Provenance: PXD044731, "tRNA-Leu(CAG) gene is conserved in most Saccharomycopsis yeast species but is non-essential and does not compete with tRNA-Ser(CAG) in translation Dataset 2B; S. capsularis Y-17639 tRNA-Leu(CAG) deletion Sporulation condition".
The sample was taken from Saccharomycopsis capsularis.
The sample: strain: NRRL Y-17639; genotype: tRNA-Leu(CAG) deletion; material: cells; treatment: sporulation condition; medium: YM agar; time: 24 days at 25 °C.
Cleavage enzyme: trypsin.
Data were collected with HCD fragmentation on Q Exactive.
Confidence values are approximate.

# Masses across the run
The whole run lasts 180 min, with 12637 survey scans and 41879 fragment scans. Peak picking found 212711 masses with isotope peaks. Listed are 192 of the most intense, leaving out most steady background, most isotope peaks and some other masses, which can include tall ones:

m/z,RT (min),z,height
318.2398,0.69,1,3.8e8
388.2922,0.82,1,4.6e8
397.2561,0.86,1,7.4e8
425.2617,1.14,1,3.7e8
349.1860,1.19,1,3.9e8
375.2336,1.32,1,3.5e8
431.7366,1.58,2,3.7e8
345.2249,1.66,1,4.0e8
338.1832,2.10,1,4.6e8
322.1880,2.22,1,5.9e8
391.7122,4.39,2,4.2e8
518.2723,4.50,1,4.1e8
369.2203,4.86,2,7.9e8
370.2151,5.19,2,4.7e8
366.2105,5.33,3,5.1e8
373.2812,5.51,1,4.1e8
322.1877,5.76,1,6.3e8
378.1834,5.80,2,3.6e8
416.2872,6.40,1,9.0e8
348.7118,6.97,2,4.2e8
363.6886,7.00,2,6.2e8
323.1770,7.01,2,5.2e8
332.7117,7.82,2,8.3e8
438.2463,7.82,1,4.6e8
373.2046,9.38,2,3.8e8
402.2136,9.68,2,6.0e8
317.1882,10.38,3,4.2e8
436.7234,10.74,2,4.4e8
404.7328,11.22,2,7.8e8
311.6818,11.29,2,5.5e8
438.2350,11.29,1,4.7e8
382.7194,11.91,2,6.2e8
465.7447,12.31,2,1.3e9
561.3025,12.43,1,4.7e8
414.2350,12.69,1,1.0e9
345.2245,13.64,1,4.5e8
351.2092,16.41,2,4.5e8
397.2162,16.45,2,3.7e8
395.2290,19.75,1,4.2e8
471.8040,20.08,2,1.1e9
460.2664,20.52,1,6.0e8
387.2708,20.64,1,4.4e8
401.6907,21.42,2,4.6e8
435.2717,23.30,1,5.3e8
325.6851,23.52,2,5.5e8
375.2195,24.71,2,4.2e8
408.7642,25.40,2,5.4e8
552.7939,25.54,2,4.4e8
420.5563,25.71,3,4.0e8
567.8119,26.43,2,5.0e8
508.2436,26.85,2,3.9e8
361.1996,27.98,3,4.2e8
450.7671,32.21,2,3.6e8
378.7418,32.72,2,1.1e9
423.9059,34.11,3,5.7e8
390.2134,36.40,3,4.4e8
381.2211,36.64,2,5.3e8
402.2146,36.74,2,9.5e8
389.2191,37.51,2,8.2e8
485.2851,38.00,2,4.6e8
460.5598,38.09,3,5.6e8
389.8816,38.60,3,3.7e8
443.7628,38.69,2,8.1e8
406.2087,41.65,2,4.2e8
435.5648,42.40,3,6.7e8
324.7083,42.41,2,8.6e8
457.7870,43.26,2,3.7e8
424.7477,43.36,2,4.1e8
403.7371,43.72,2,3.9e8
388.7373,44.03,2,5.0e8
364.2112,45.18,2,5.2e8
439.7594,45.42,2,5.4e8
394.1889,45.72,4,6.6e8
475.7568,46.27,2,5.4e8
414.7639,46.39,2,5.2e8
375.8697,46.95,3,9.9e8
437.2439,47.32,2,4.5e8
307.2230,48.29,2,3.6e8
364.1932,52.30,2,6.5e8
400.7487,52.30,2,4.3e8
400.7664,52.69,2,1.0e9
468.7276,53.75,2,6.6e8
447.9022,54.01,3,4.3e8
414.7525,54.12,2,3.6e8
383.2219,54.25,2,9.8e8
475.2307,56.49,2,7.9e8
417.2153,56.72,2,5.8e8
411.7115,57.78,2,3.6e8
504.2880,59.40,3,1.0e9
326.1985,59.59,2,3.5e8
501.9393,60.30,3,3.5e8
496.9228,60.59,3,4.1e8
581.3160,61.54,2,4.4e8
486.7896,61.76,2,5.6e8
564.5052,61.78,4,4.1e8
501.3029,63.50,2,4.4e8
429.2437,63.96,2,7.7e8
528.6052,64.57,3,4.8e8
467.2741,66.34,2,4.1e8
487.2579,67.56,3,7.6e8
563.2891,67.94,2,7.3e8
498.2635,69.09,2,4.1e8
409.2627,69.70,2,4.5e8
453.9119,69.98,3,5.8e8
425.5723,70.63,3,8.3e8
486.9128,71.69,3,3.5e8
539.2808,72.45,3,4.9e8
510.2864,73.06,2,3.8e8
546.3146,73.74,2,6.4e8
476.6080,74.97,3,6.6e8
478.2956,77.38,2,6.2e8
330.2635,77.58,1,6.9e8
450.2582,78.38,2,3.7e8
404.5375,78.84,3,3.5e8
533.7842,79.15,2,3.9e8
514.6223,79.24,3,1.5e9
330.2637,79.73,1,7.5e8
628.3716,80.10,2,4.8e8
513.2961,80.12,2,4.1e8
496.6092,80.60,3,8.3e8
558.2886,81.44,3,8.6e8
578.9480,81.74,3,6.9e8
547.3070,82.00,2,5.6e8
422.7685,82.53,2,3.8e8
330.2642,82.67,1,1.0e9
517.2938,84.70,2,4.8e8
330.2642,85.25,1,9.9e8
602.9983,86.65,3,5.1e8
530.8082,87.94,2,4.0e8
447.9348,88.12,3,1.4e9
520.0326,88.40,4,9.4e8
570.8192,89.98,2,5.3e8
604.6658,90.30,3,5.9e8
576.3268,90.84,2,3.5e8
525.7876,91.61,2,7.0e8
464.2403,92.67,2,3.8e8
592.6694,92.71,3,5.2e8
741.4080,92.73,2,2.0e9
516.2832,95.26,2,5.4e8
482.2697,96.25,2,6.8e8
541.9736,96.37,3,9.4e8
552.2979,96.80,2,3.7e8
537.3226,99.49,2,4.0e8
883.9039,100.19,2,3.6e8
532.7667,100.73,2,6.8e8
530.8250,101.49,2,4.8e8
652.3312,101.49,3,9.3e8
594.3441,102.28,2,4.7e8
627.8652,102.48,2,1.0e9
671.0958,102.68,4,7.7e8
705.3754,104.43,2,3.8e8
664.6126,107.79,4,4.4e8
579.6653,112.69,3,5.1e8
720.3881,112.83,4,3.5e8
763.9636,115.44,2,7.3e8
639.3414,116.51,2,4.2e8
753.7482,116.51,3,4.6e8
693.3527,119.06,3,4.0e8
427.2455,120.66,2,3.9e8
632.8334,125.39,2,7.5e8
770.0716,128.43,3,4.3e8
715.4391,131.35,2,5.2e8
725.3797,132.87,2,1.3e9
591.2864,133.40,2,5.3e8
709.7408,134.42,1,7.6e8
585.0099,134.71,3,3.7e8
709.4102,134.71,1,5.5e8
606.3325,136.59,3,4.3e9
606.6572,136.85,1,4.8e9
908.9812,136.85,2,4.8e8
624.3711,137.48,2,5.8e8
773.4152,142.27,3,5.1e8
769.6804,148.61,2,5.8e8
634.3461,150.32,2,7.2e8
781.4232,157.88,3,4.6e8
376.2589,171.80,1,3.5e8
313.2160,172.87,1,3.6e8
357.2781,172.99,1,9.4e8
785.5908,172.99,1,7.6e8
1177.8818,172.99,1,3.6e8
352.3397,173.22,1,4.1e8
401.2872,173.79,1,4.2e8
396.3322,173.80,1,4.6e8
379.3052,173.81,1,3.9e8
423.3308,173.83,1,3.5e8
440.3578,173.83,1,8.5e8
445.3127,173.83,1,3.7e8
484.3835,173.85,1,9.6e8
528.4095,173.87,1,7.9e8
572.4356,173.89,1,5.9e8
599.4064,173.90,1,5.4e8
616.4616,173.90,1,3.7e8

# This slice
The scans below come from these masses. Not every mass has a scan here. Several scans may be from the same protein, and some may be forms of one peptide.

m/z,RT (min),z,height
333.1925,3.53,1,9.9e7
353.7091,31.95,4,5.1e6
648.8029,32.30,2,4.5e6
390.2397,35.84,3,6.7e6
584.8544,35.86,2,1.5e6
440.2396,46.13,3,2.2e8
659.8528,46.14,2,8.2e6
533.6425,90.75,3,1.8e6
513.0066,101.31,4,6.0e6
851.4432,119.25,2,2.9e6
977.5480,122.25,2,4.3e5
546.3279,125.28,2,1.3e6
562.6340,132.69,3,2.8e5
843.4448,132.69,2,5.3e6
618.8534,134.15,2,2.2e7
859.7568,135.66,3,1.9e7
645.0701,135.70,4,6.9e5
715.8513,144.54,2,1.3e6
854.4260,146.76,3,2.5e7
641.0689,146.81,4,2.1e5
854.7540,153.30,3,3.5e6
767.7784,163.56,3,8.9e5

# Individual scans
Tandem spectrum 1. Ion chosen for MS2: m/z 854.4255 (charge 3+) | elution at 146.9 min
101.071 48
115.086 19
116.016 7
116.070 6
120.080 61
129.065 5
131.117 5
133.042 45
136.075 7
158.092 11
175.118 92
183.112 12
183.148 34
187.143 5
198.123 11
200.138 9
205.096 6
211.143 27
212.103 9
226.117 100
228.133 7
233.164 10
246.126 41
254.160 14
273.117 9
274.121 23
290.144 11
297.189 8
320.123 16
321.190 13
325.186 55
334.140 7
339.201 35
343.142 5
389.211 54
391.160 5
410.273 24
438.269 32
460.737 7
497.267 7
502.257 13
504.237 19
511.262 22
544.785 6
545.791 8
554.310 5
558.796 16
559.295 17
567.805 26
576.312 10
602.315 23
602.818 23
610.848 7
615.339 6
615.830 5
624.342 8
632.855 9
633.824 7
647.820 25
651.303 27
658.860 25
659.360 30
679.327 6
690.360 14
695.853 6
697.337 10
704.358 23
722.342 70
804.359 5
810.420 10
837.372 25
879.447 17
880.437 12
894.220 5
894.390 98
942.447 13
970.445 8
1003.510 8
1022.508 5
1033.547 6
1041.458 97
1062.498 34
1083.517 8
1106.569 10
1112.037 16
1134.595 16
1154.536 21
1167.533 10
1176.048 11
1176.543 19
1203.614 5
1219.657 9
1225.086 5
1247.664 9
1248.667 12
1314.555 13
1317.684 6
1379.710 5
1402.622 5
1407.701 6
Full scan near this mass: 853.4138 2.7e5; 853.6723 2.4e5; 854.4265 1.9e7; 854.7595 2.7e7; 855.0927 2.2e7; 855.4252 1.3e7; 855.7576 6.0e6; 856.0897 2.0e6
Likeliest peptide: LPQVPRPNMTIC(+57.02)IFGDAFDVDR (confident, 99%)
Protein: Ribosomal protein (DASC09_042810, A0AAV5QQF4, Saccharomycopsis crataegensis)
Matched peaks:
101.071 imm Q
120.080 imm F
133.042 imm C(cam)
158.092 y1-NH3
175.118 y1
183.148 a2
198.123 int(PQ-CO)
200.138 int(QV-CO)
205.096 int(FG)
211.143 b2
212.103 int(PN)
226.117 int(PQ)
228.133 int(QV)
246.126 int(IC(+57.02)-CO)
254.160 int(PR)
273.117 y2-NH3
274.121 int(IC(+57.02))
290.144 y2
320.123 int(FGD)
321.190 b3-H2O
325.186 int(PQV)
334.140 int(DAF)
339.201 b3
343.142 int(PNM)
389.211 y3
391.160 int(FGDA)
410.273 a4
438.269 b4
504.237 y4
558.796 b10-H2O++
559.295 b10-NH3++
567.805 b10++
615.339 b11-H2O++
615.830 b11-NH3++
624.342 b11++
651.303 y5
695.853 b12-NH3++
697.337 int(PRPNMT)
704.358 b12++
722.342 y6
837.372 y7
894.390 y8
1033.547 b9
1041.458 y9
1062.498 y18++
1112.037 y19++
1134.595 b10
1154.536 y10
1167.533 y20-NH3++
1176.048 y20++
1176.543 y20++ isotope
1314.555 y11
1407.701 b12

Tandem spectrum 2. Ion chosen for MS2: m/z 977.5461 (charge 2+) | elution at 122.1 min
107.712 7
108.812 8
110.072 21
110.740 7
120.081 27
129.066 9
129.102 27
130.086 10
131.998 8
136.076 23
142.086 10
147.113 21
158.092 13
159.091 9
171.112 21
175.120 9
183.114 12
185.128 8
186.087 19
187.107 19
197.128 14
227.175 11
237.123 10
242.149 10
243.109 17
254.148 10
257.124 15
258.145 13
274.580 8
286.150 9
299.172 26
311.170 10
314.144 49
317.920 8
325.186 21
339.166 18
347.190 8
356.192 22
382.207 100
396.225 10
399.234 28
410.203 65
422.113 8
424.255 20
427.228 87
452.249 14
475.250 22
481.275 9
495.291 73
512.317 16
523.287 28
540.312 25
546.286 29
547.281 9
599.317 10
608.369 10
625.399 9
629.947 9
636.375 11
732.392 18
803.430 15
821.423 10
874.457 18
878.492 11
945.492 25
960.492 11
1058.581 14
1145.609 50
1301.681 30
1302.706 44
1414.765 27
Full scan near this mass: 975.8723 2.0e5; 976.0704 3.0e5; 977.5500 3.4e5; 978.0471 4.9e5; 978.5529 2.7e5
Likeliest peptide: LGANAILGVSLAASRAAAAEK (fairly confident, 90%)
Protein: Enolase 1 (ENO1, P00924, Saccharomyces cerevisiae), a common contaminant
Matched peaks:
129.102 y1-H2O
130.086 y1-NH3
147.113 y1
171.112 b2
242.149 b3
243.109 int(GAN)
257.124 int(ANA)
258.145 y2-H2O
299.172 int(NAI)
314.144 int(GANA)
339.166 b4-NH3
347.190 y3
356.192 b4
399.234 a5
410.203 b5-NH3
427.228 b5
512.317 a6
523.287 b6-NH3
540.312 b6
636.375 b7-NH3
803.430 y8
874.457 y9
878.492 b10-H2O
945.492 y10
1058.581 y11
1145.609 y12
1414.765 y15

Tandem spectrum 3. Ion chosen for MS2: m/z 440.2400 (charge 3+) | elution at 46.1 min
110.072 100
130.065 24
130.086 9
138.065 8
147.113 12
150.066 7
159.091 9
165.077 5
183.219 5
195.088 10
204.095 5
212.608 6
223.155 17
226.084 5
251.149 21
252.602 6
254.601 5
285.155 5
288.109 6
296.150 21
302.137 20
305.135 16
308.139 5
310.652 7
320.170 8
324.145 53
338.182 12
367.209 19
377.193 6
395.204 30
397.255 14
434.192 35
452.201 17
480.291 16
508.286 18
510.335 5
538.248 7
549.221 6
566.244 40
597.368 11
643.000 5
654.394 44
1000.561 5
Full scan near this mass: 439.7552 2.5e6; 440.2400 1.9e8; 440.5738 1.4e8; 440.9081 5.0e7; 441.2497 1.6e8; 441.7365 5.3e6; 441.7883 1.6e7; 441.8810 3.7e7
Likeliest peptide: HWQNVGSLHIK (confident, 99%)
Protein: Ribosomal protein (DASC09_042810, A0AAV5QQF4, Saccharomycopsis crataegensis)
Matched peaks:
110.072 imm H
130.086 y1-NH3
147.113 y1
159.091 imm W
223.155 int(LH-CO)
251.149 int(LH)
296.150 a2
320.170 int(SLH-H2O)
324.145 b2
338.182 int(SLH)
395.204 int(GSLH)
397.255 y3
434.192 b3-H2O
452.201 b3
510.335 y4
538.248 a4
549.221 b4-NH3
566.244 b4
597.368 y5
654.394 y6

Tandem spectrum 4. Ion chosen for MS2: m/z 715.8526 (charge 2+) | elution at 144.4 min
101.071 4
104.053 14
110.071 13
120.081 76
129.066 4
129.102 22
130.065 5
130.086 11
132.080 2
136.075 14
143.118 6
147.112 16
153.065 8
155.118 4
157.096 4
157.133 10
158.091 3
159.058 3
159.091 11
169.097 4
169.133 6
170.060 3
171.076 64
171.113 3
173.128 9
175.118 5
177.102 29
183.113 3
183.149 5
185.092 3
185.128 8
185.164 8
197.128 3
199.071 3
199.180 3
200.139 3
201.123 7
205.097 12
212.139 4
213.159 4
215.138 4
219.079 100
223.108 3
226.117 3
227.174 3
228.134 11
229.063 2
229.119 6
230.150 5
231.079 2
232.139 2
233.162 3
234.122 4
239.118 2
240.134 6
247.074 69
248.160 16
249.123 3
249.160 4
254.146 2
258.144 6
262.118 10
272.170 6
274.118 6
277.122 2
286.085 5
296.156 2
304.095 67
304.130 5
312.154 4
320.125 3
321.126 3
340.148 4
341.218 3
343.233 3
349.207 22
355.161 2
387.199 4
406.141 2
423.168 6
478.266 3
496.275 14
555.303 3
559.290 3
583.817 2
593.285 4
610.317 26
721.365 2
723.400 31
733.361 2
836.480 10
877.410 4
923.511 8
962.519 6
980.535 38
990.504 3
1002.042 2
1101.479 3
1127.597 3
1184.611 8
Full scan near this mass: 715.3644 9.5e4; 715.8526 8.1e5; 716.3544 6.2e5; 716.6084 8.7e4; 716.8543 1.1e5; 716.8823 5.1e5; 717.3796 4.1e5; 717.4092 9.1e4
Likeliest peptide: DMGFGSILNFTTK (confident, 99%)
Protein: 1,3-beta-glucan synthase (DASC09_014040, A0AAV5QI67, Saccharomycopsis crataegensis)
Matched peaks:
104.053 imm M
120.081 imm F
129.102 y1-H2O
130.086 y1-NH3
147.112 y1
173.128 int(SI-CO)
177.102 int(GF-CO)
183.113 int(SI-H2O)
199.180 int(IL-CO)
200.139 int(LN-CO)
201.123 int(SI)
205.097 int(GF)
219.079 a2
227.174 int(IL)
228.134 int(LN)
229.063 b2-H2O
230.150 y2-H2O
234.122 int(NF-CO)
240.134 int(GSI-H2O)
247.074 b2
248.160 y2
249.123 int(FT)
258.144 int(GSI)
262.118 int(NF)
286.085 b3-H2O
304.095 b3
341.218 int(ILN)
349.207 y3
478.266 y4-H2O
496.275 y4
555.303 y10-H2O++
583.817 y11-H2O++
593.285 y5-NH3
610.317 y5
723.400 y6
836.480 y7
923.511 y8
962.519 y9-H2O
980.535 y9
1127.597 y10
1184.611 y11

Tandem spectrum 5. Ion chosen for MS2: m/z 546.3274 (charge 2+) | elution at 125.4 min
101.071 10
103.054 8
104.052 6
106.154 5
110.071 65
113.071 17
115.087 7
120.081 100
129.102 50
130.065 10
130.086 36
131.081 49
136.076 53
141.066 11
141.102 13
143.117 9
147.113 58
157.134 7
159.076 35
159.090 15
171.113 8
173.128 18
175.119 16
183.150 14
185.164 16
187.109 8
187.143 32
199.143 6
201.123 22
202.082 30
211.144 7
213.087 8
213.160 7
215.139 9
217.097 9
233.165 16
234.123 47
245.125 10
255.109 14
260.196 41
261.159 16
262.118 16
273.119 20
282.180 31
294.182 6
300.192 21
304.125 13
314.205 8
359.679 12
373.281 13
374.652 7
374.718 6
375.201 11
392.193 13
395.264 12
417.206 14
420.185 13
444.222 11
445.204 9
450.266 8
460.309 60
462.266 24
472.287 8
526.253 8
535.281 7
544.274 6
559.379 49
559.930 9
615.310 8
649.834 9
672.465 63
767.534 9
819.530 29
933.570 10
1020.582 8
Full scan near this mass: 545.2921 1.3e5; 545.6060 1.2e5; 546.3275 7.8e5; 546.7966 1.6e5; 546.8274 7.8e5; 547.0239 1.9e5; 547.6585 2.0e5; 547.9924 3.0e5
Likeliest peptide: ASNFLVSLLK (confident, 99%)
Protein: Ribosomal protein (DASC09_042810, A0AAV5QQF4, Saccharomycopsis crataegensis)
Matched peaks:
120.081 imm F
129.102 y1-H2O
130.086 y1-NH3
131.081 a2
141.066 b2-H2O
147.113 y1
159.076 b2
173.128 int(SL-CO)
185.164 int(LV-CO)
187.109 int(VS)
201.123 int(SL)
202.082 int(SN)
213.160 int(LV)
233.165 int(FL-CO)
234.123 int(NF-CO)
245.125 a3
255.109 b3-H2O
260.196 y2
261.159 int(FL)
262.118 int(NF)
273.119 b3
282.180 int(LVS-H2O)
300.192 int(LVS)
314.205 int(SLL)
373.281 y3
375.201 int(NFL)
392.193 a4
420.185 b4
460.309 y4
559.379 y5
615.310 b6-NH3
672.465 y6
819.530 y7
933.570 y8

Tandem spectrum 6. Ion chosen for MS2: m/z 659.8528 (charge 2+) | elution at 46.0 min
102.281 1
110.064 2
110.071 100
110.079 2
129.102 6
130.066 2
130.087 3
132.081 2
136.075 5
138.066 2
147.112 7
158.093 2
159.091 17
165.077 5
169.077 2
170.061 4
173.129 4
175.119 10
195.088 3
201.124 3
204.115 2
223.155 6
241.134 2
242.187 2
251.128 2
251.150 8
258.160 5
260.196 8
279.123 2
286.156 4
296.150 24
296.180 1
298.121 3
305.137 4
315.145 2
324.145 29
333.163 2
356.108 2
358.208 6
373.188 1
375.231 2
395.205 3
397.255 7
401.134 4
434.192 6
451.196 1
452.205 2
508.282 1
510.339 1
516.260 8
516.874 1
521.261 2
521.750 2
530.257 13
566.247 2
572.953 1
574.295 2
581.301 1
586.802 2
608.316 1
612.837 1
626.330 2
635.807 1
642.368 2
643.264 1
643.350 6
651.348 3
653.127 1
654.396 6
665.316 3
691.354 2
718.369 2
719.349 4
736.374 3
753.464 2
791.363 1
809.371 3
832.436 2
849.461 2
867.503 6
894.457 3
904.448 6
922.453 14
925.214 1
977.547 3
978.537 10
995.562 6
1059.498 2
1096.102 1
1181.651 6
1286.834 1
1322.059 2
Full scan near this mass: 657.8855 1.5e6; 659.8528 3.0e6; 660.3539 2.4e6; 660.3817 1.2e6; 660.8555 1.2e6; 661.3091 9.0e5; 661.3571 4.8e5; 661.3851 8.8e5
The same neutral mass as scan 3, in a different charge state and at about the same time. Shared peaks include scan 3's b2, b3, b4, y1, y3, y4 and y6.
Likeliest peptide: HWQNVGSLHIK (confident, 99%)
Protein: Ribosomal protein (DASC09_042810, A0AAV5QQF4, Saccharomycopsis crataegensis)
Matched peaks:
110.071 imm H
129.102 y1-H2O
130.087 y1-NH3
147.112 y1
159.091 imm W
173.129 int(SL-CO)
201.124 int(SL)
223.155 int(LH-CO)
242.187 y2-H2O
251.150 int(LH)
260.196 y2
296.150 a2
315.145 int(WQ)
324.145 b2
333.163 b5++
395.205 int(GSLH)
397.255 y3
434.192 b3-H2O
452.205 b3
510.339 y4
521.261 b9-H2O++
521.750 b9-NH3++
530.257 b9++
566.247 b4
586.802 b10++
651.348 prec-NH3++
654.396 y6
665.316 b5
753.464 y7
791.363 b7-H2O
809.371 b7
867.503 y8
894.457 a8
904.448 b8-H2O
922.453 b8
977.547 y9-H2O
978.537 y9-NH3
995.562 y9
1181.651 y10

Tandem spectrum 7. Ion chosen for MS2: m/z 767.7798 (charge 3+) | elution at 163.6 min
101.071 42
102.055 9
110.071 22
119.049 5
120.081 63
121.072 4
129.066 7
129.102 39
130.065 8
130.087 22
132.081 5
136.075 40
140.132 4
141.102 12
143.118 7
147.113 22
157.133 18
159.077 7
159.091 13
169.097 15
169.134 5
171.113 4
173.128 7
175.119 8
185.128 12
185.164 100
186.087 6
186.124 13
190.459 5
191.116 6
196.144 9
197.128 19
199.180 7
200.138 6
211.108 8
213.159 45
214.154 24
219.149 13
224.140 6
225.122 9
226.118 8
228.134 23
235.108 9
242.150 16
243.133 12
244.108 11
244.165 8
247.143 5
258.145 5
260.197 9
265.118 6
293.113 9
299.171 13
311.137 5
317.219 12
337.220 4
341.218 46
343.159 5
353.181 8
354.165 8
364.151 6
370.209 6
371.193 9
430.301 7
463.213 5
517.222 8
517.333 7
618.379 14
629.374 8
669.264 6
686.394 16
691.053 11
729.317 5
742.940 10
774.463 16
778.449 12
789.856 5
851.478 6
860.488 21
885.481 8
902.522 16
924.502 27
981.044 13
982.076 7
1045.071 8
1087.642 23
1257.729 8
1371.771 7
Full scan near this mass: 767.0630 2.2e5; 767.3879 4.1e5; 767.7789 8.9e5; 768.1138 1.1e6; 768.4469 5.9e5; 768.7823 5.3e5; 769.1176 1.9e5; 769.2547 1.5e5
Likeliest peptide: LVQIEYALNAVK(+57.02)QGVTSLGIK (fairly confident, 90%)
Protein: Proteasome core particle subunit alpha 2 (DASC09_019060, A0AAV5QIS3, Saccharomycopsis crataegensis)
Matched peaks:
101.071 imm Q
102.055 imm E
129.102 y1-H2O
130.087 y1-NH3
136.075 imm Y
143.118 int(AV-CO)
147.113 y1
157.133 int(AL-CO)
171.113 int(AV)
185.128 int(AL)
185.164 a2
186.087 int(NA)
200.138 int(VQ-CO)
213.159 b2
214.154 int(QI-CO)
225.122 int(IE-H2O)
228.134 int(VQ)
235.108 int(YA)
242.150 int(QI)
243.133 int(IE)
258.145 int(GVT)
260.197 y2
265.118 int(EY-CO)
293.113 int(EY)
299.171 int(ALN)
317.219 y3
341.218 b3
364.151 int(EYA)
370.209 int(ALNA)
430.301 y4
517.333 y5
618.379 y6
629.374 y12++
686.394 y13++
742.940 y14++
774.463 y8
778.449 y15++
851.478 y16-NH3++
885.481 y9-NH3
902.522 y9
924.502 y17++
981.044 y18++
1045.071 y19++
1087.642 y10
1257.729 y12
1371.771 y13

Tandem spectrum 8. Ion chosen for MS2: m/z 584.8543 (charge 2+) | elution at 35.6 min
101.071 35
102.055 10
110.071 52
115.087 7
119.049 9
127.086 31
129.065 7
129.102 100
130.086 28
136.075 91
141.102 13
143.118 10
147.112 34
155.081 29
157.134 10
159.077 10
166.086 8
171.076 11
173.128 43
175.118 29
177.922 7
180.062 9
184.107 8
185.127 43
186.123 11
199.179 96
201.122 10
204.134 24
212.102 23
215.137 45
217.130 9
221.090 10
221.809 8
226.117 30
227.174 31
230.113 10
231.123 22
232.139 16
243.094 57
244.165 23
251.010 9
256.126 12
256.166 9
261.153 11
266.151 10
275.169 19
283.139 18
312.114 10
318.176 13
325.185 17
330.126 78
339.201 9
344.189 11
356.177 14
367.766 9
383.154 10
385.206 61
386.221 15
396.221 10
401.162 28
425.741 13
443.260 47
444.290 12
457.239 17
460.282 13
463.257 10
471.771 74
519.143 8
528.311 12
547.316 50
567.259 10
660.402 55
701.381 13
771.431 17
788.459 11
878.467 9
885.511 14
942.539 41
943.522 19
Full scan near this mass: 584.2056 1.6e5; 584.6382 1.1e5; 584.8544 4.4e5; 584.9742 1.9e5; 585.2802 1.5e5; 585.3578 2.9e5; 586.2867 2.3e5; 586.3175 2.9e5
Likeliest peptide: LLGPQLSK(+57.02)AGK (fairly confident, 90%)
Protein: Ribosomal protein (DASC09_042810, A0AAV5QQF4, Saccharomycopsis crataegensis)
Matched peaks:
101.071 imm Q
129.102 y1-H2O
130.086 y1-NH3
147.112 y1
186.123 y2-H2O
199.179 a2
204.134 y2
227.174 b2
275.169 y3
283.139 int(GPQ)
339.201 int(PQL)
344.189 int(SK(+57.02)A)
386.221 y7-NH3++
396.221 int(LGPQ)
443.260 y8++
460.282 y4
463.257 y9-NH3++
471.771 y9++
528.311 y10++
547.316 y5
660.402 y6
771.431 y7-NH3
788.459 y7
885.511 y8
942.539 y9

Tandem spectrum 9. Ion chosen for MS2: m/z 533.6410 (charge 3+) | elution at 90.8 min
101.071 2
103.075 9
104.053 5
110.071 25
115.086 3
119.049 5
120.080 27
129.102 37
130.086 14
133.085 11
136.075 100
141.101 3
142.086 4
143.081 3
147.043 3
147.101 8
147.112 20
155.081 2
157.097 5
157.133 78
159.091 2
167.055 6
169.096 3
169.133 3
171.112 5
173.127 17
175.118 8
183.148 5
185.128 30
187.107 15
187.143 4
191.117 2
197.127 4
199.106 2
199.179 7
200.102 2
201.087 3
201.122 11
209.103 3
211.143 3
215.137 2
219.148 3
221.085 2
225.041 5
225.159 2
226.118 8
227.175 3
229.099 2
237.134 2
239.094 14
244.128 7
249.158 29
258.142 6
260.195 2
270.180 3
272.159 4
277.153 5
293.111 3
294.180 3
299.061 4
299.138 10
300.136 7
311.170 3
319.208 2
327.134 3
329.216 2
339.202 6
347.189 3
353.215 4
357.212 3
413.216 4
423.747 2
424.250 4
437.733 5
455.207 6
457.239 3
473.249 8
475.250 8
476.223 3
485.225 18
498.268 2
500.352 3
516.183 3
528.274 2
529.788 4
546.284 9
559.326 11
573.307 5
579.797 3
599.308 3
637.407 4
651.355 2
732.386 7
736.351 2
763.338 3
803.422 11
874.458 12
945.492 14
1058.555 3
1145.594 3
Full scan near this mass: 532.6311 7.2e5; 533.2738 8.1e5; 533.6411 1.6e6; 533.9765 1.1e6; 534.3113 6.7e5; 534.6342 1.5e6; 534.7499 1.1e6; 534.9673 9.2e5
Against scan 2, the neutral mass is about 355.18 Da lighter. The peaks in common include scan 2's y1, y3, y8, y9, y10 and y12.
Likeliest peptide: AILGVSLAASRAAAAEK (fairly confident, 90%)
Protein: Enolase 1 (ENO1, P00924, Saccharomyces cerevisiae), a common contaminant
Matched peaks:
129.102 y1-H2O
130.086 y1-NH3
147.112 y1
157.133 a2
185.128 b2
226.118 int(GVS-H2O)
244.128 int(GVS)
258.142 y2-H2O
272.159 int(SLA)
347.189 y3
437.733 y9++
473.249 y10++
529.788 y11++
573.307 y12++
651.355 y14++
803.422 y8
874.458 y9
945.492 y10
1145.594 y12

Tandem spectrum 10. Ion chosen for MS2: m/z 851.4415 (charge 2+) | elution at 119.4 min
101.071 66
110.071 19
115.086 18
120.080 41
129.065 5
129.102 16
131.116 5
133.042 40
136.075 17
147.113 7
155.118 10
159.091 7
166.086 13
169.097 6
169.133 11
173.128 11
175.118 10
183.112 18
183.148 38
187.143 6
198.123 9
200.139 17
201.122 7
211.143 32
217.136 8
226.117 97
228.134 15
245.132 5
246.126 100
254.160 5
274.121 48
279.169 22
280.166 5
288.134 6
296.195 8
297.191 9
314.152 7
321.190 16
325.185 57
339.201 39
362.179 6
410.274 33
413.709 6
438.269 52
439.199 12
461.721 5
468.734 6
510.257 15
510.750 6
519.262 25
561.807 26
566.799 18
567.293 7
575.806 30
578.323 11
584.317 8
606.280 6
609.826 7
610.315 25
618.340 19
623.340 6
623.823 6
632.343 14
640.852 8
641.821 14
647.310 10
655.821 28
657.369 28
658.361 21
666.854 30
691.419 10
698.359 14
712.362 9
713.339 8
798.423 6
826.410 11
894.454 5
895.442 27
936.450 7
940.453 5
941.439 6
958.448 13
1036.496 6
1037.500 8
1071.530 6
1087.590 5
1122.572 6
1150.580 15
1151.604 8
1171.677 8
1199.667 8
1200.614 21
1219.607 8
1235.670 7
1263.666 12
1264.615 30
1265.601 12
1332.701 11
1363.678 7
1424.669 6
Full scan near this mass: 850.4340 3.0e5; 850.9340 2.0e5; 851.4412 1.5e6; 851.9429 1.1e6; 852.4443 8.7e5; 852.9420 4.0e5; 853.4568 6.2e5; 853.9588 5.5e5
Against scan 1, the neutral mass is about 859.39 Da lighter. Shared peaks include scan 1's b2, b3 and b4.
Likeliest peptide: LPQVPRPNM(+15.99)TIC(+57.02)IF (confident, 99%)
Protein: Ribosomal protein (DASC09_042810, A0AAV5QQF4, Saccharomycopsis crataegensis)
Matched peaks:
101.071 imm Q
120.080 imm F
133.042 imm C(cam)
166.086 y1
183.148 a2
211.143 b2
279.169 y2
321.190 b3-H2O
325.185 int(PQV)
339.201 b3
410.274 a4
438.269 b4
439.199 y3
566.799 b10-H2O++
567.293 b10-NH3++
575.806 b10++
623.340 b11-H2O++
632.343 b11++
691.419 b6
712.362 b12++
713.339 int(PRPNM(+15.99)T)
1200.614 y10-CH4SO
1264.615 y10
1363.678 y11

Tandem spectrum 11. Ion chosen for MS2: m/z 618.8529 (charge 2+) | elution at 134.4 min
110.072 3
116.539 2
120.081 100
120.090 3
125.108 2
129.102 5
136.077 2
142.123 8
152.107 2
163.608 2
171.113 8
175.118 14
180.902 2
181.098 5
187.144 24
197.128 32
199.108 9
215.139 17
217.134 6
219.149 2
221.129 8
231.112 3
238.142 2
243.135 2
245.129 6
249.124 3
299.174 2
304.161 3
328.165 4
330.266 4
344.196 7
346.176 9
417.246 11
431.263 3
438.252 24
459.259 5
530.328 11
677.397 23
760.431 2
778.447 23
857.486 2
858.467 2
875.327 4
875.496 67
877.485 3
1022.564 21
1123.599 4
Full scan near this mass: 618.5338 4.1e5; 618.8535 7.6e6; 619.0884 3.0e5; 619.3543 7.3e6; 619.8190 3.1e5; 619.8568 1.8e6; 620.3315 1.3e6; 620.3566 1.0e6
Likeliest peptide: ITFPTFILER (confident, 99%)
Protein: Oxysterol-binding protein related protein (DASC09_015430, A0AAV5QH88, Saccharomycopsis crataegensis)
Matched peaks:
120.081 imm F
171.113 int(PT-CO)
175.118 y1
181.098 int(PT-H2O)
187.144 a2
197.128 b2-H2O
199.108 int(PT)
215.139 b2
217.134 int(FP-CO)
221.129 int(TF-CO)
231.112 int(TF-H2O)
243.135 int(LE)
245.129 int(FP)
249.124 int(TF)
304.161 y2
328.165 int(TFP-H2O)
344.196 b3-H2O
346.176 int(TFP)
417.246 y3
431.263 a4
438.252 y7++
459.259 b4
530.328 y4
677.397 y5
760.431 y6-H2O
778.447 y6
857.486 y7-H2O
858.467 y7-NH3
875.496 y7
1022.564 y8

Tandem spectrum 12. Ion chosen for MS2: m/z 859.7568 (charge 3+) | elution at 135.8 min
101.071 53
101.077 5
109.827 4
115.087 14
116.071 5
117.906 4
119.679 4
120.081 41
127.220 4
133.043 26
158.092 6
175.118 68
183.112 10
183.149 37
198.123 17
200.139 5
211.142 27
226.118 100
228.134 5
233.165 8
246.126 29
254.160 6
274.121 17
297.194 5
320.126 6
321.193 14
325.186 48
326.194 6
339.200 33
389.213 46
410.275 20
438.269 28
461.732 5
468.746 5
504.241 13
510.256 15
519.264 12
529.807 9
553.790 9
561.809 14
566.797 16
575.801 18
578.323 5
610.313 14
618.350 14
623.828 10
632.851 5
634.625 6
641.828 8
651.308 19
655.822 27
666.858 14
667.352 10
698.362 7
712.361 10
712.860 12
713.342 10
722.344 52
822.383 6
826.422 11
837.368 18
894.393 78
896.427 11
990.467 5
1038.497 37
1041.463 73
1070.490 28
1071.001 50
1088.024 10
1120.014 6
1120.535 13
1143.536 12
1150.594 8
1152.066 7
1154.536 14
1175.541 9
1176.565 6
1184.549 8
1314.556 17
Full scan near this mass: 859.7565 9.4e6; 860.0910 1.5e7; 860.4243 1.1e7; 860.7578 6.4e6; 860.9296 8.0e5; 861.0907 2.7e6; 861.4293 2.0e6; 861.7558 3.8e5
Against scan 1, the neutral mass is about 15.99 Da heavier. Shared peaks include scan 1's y4, y5, y6, y7, y8, y9, y10 and y11. Shifted by that mass, divided by the ion's charge: scan 1's b10 to 1150.594, b10++ to 575.801, b12++ to 712.361, y18++ to 1070.490, y19++ to 1120.014.
Likeliest peptide: LPQVPRPNM(+15.99)TIC(+57.02)IFGDAFDVDR (confident, 99%)
Protein: Ribosomal protein (DASC09_042810, A0AAV5QQF4, Saccharomycopsis crataegensis)
Matched peaks:
101.071 imm Q
120.081 imm F
133.043 imm C(cam)
158.092 y1-NH3
175.118 y1
183.149 a2
198.123 int(PQ-CO)
200.139 int(QV-CO)
211.142 b2
226.118 int(PQ)
228.134 int(QV)
246.126 int(IC(+57.02)-CO)
254.160 int(PR)
274.121 int(IC(+57.02))
321.193 b3-H2O
325.186 int(PQV)
339.200 b3
389.213 y3
410.275 a4
438.269 b4
504.241 y4
566.797 b10-H2O++
575.801 b10++
623.828 b11-NH3++
651.308 y5
712.361 b12++
712.860 b12++ isotope
722.344 y6
837.368 y7
894.393 y8
1038.497 y18-CH4SO++
1041.463 y9
1070.490 y18++
1071.001 y18++ isotope
1088.024 y19-CH4SO++
1120.014 y19++
1150.594 b10
1154.536 y10
1175.541 y20-NH3++
1314.556 y11

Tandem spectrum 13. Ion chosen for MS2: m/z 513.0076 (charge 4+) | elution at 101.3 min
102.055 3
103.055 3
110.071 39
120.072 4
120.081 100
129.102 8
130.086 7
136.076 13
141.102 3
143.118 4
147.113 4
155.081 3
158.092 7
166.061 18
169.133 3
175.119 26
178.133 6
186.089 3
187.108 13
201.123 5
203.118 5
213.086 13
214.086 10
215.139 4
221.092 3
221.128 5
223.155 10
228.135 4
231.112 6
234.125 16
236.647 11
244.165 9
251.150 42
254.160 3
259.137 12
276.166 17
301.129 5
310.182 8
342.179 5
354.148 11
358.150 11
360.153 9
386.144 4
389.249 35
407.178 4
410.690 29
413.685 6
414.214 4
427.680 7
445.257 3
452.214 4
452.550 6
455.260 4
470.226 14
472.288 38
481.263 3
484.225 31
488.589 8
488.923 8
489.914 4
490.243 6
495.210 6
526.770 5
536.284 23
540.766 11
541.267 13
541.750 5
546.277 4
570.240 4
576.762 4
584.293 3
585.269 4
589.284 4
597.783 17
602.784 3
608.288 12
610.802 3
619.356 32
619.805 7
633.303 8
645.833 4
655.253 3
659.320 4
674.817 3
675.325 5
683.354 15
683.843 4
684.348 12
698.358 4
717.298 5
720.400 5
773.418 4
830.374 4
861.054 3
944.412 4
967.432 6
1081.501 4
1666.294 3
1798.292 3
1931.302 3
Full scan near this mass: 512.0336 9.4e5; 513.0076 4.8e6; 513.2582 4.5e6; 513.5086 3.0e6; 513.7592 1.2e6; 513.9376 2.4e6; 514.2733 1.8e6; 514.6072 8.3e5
Likeliest peptide: no peptide assigned

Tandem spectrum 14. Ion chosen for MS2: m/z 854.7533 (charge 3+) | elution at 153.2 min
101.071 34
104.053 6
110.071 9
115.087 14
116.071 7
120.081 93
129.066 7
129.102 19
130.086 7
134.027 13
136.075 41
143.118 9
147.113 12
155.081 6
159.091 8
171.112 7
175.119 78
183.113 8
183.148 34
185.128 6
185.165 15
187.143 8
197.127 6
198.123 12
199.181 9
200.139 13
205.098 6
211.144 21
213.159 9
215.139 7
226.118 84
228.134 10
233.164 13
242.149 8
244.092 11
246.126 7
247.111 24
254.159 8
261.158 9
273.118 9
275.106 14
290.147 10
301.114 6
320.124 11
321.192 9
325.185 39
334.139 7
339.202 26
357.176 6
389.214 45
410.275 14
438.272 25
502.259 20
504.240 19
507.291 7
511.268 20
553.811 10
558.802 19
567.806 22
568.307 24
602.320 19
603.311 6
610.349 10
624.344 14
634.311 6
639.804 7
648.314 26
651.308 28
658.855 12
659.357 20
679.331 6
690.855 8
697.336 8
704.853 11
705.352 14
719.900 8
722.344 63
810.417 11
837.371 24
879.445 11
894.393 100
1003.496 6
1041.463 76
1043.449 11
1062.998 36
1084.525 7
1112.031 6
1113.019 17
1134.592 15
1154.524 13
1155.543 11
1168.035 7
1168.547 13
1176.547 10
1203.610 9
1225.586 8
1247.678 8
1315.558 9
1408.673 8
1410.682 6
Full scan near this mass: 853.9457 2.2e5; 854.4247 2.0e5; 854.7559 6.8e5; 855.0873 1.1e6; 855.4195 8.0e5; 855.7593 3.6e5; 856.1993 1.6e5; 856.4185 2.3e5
Likeliest peptide: no peptide assigned

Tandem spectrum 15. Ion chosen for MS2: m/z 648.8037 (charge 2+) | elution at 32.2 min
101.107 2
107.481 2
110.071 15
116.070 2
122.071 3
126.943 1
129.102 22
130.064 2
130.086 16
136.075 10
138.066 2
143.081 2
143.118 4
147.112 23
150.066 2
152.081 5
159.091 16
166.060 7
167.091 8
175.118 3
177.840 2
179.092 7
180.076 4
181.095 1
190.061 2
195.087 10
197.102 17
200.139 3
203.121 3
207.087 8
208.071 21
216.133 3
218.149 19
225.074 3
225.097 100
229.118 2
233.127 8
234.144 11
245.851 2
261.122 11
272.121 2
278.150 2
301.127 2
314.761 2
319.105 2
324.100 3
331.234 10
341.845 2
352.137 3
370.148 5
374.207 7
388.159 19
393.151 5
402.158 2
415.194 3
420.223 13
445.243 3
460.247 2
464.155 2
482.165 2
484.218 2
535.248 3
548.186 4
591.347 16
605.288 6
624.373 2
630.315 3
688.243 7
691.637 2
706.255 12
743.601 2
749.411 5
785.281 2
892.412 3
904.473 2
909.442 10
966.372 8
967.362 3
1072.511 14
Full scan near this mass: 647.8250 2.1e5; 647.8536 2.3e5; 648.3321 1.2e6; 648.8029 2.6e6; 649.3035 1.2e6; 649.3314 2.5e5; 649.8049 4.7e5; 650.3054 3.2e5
Likeliest peptide: SHYC(+57.02)GTPYLAK (confident, 99%)
Protein: Vacuolar protein sorting-associated protein 1 (DASC09_013730, A0AAV5QIS5, Saccharomycopsis crataegensis)
Matched peaks:
101.107 imm K
110.071 imm H
129.102 y1-H2O
130.086 y1-NH3
136.075 imm Y
147.112 y1
197.102 a2
200.139 y2-H2O
207.087 b2-H2O
218.149 y2
225.097 b2
233.127 int(PY-CO)
261.122 int(PY)
301.127 int(HY)
319.105 int(C(+57.02)GT)
324.100 int(YC(+57.02))
331.234 y3
370.148 b3-H2O
374.207 int(PYL)
388.159 b3
393.151 b7-H2O++
402.158 b7++
445.243 int(PYLA)
482.165 int(YC(+57.02)GT)
548.186 b4
591.347 y5
605.288 y10++
688.243 b6-H2O
706.255 b6
749.411 y7
892.412 y8-NH3
909.442 y8
966.372 b8
1072.511 y9

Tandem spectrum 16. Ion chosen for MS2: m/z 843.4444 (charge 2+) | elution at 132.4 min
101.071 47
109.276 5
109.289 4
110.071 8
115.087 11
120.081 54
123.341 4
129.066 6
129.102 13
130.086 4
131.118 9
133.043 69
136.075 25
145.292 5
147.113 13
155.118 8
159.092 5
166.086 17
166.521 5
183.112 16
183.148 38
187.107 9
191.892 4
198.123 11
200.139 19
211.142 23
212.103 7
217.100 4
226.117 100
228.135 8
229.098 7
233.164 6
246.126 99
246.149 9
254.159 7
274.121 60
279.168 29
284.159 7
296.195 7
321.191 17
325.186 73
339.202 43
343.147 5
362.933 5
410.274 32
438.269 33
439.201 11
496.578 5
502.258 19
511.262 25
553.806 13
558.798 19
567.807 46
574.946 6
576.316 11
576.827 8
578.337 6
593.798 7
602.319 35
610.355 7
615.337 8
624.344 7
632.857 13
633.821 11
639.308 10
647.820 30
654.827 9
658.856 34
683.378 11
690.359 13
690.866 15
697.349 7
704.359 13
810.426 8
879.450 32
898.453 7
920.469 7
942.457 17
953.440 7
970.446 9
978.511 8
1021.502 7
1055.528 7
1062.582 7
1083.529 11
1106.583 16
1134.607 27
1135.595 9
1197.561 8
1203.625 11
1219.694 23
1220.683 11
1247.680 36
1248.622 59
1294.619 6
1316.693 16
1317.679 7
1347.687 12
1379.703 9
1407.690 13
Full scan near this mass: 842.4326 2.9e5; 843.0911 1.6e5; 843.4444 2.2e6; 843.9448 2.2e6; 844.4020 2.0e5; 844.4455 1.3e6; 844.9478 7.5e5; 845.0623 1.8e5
Against scan 10, this peptide measures about 15.99 Da lighter. Shared peaks include scan 10's b2, b3, b4, y1, y2 and y3. Shifted by that mass, divided by the ion's charge: that scan's b10++ to 567.807, b11++ to 624.344, b12++ to 704.359, y10 to 1248.622, y11 to 1347.687.
Likeliest peptide: LPQVPRPNMTIC(+57.02)IF (confident, 99%)
Protein: Ribosomal protein (DASC09_042810, A0AAV5QQF4, Saccharomycopsis crataegensis)
Matched peaks:
101.071 imm Q
120.081 imm F
133.043 imm C(cam)
166.086 y1
183.148 a2
211.142 b2
279.168 y2
321.191 b3-H2O
325.186 int(PQV)
339.202 b3
410.274 a4
438.269 b4
439.201 y3
558.798 b10-H2O++
567.807 b10++
578.337 int(PQVPR)
615.337 b11-H2O++
624.344 b11++
704.359 b12++
1134.607 b10
1219.694 a11
1247.680 b11
1248.622 y10
1347.687 y11

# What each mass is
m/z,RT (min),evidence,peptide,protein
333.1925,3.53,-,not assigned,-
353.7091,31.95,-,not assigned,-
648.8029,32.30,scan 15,SHYC(+57.02)GTPYLAK,Vacuolar protein sorting-associated protein 1 (A0AAV5QIS5)
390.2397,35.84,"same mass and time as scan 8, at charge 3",LLGPQLSK(+57.02)AGK,Ribosomal protein (A0AAV5QQF4)
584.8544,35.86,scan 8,LLGPQLSK(+57.02)AGK,Ribosomal protein (A0AAV5QQF4)
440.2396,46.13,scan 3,HWQNVGSLHIK,Ribosomal protein (A0AAV5QQF4)
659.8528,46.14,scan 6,HWQNVGSLHIK,Ribosomal protein (A0AAV5QQF4)
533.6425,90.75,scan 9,AILGVSLAASRAAAAEK,"ENO1 of Saccharomyces cerevisiae, a contaminant"
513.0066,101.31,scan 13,not assigned,-
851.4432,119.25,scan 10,LPQVPRPNM(+15.99)TIC(+57.02)IF,Ribosomal protein (A0AAV5QQF4)
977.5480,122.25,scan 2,LGANAILGVSLAASRAAAAEK,"ENO1 of Saccharomyces cerevisiae, a contaminant"
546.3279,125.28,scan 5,ASNFLVSLLK,Ribosomal protein (A0AAV5QQF4)
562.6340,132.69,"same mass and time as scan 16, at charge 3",LPQVPRPNMTIC(+57.02)IF,Ribosomal protein (A0AAV5QQF4)
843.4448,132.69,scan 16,LPQVPRPNMTIC(+57.02)IF,Ribosomal protein (A0AAV5QQF4)
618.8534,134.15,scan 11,ITFPTFILER,Oxysterol-binding protein related protein (A0AAV5QH88)
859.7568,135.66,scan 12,LPQVPRPNM(+15.99)TIC(+57.02)IFGDAFDVDR,Ribosomal protein (A0AAV5QQF4)
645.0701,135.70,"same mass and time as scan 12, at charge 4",LPQVPRPNM(+15.99)TIC(+57.02)IFGDAFDVDR,Ribosomal protein (A0AAV5QQF4)
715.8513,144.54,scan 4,DMGFGSILNFTTK,"1,3-beta-glucan synthase (A0AAV5QI67)"
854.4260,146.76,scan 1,LPQVPRPNMTIC(+57.02)IFGDAFDVDR,Ribosomal protein (A0AAV5QQF4)
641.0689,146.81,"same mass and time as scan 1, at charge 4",LPQVPRPNMTIC(+57.02)IFGDAFDVDR,Ribosomal protein (A0AAV5QQF4)
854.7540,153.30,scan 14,not assigned,-
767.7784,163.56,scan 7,LVQIEYALNAVK(+57.02)QGVTSLGIK,Proteasome core particle subunit alpha 2 (A0AAV5QIS3)

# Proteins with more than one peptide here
- Scans 1, 3, 5, 6, 8, 10, 12 and 16: 5 peptides of Ribosomal protein (DASC09_042810, A0AAV5QQF4, Saccharomycopsis crataegensis). These scans cover residues 55-76, 123-133, 186-195 and 197-207 of its 217 residues.
- Scans 2 and 9: 2 peptides of Enolase 1 (ENO1, P00924, Saccharomyces cerevisiae), a common contaminant. These scans cover residues 106-126 of its 437 residues.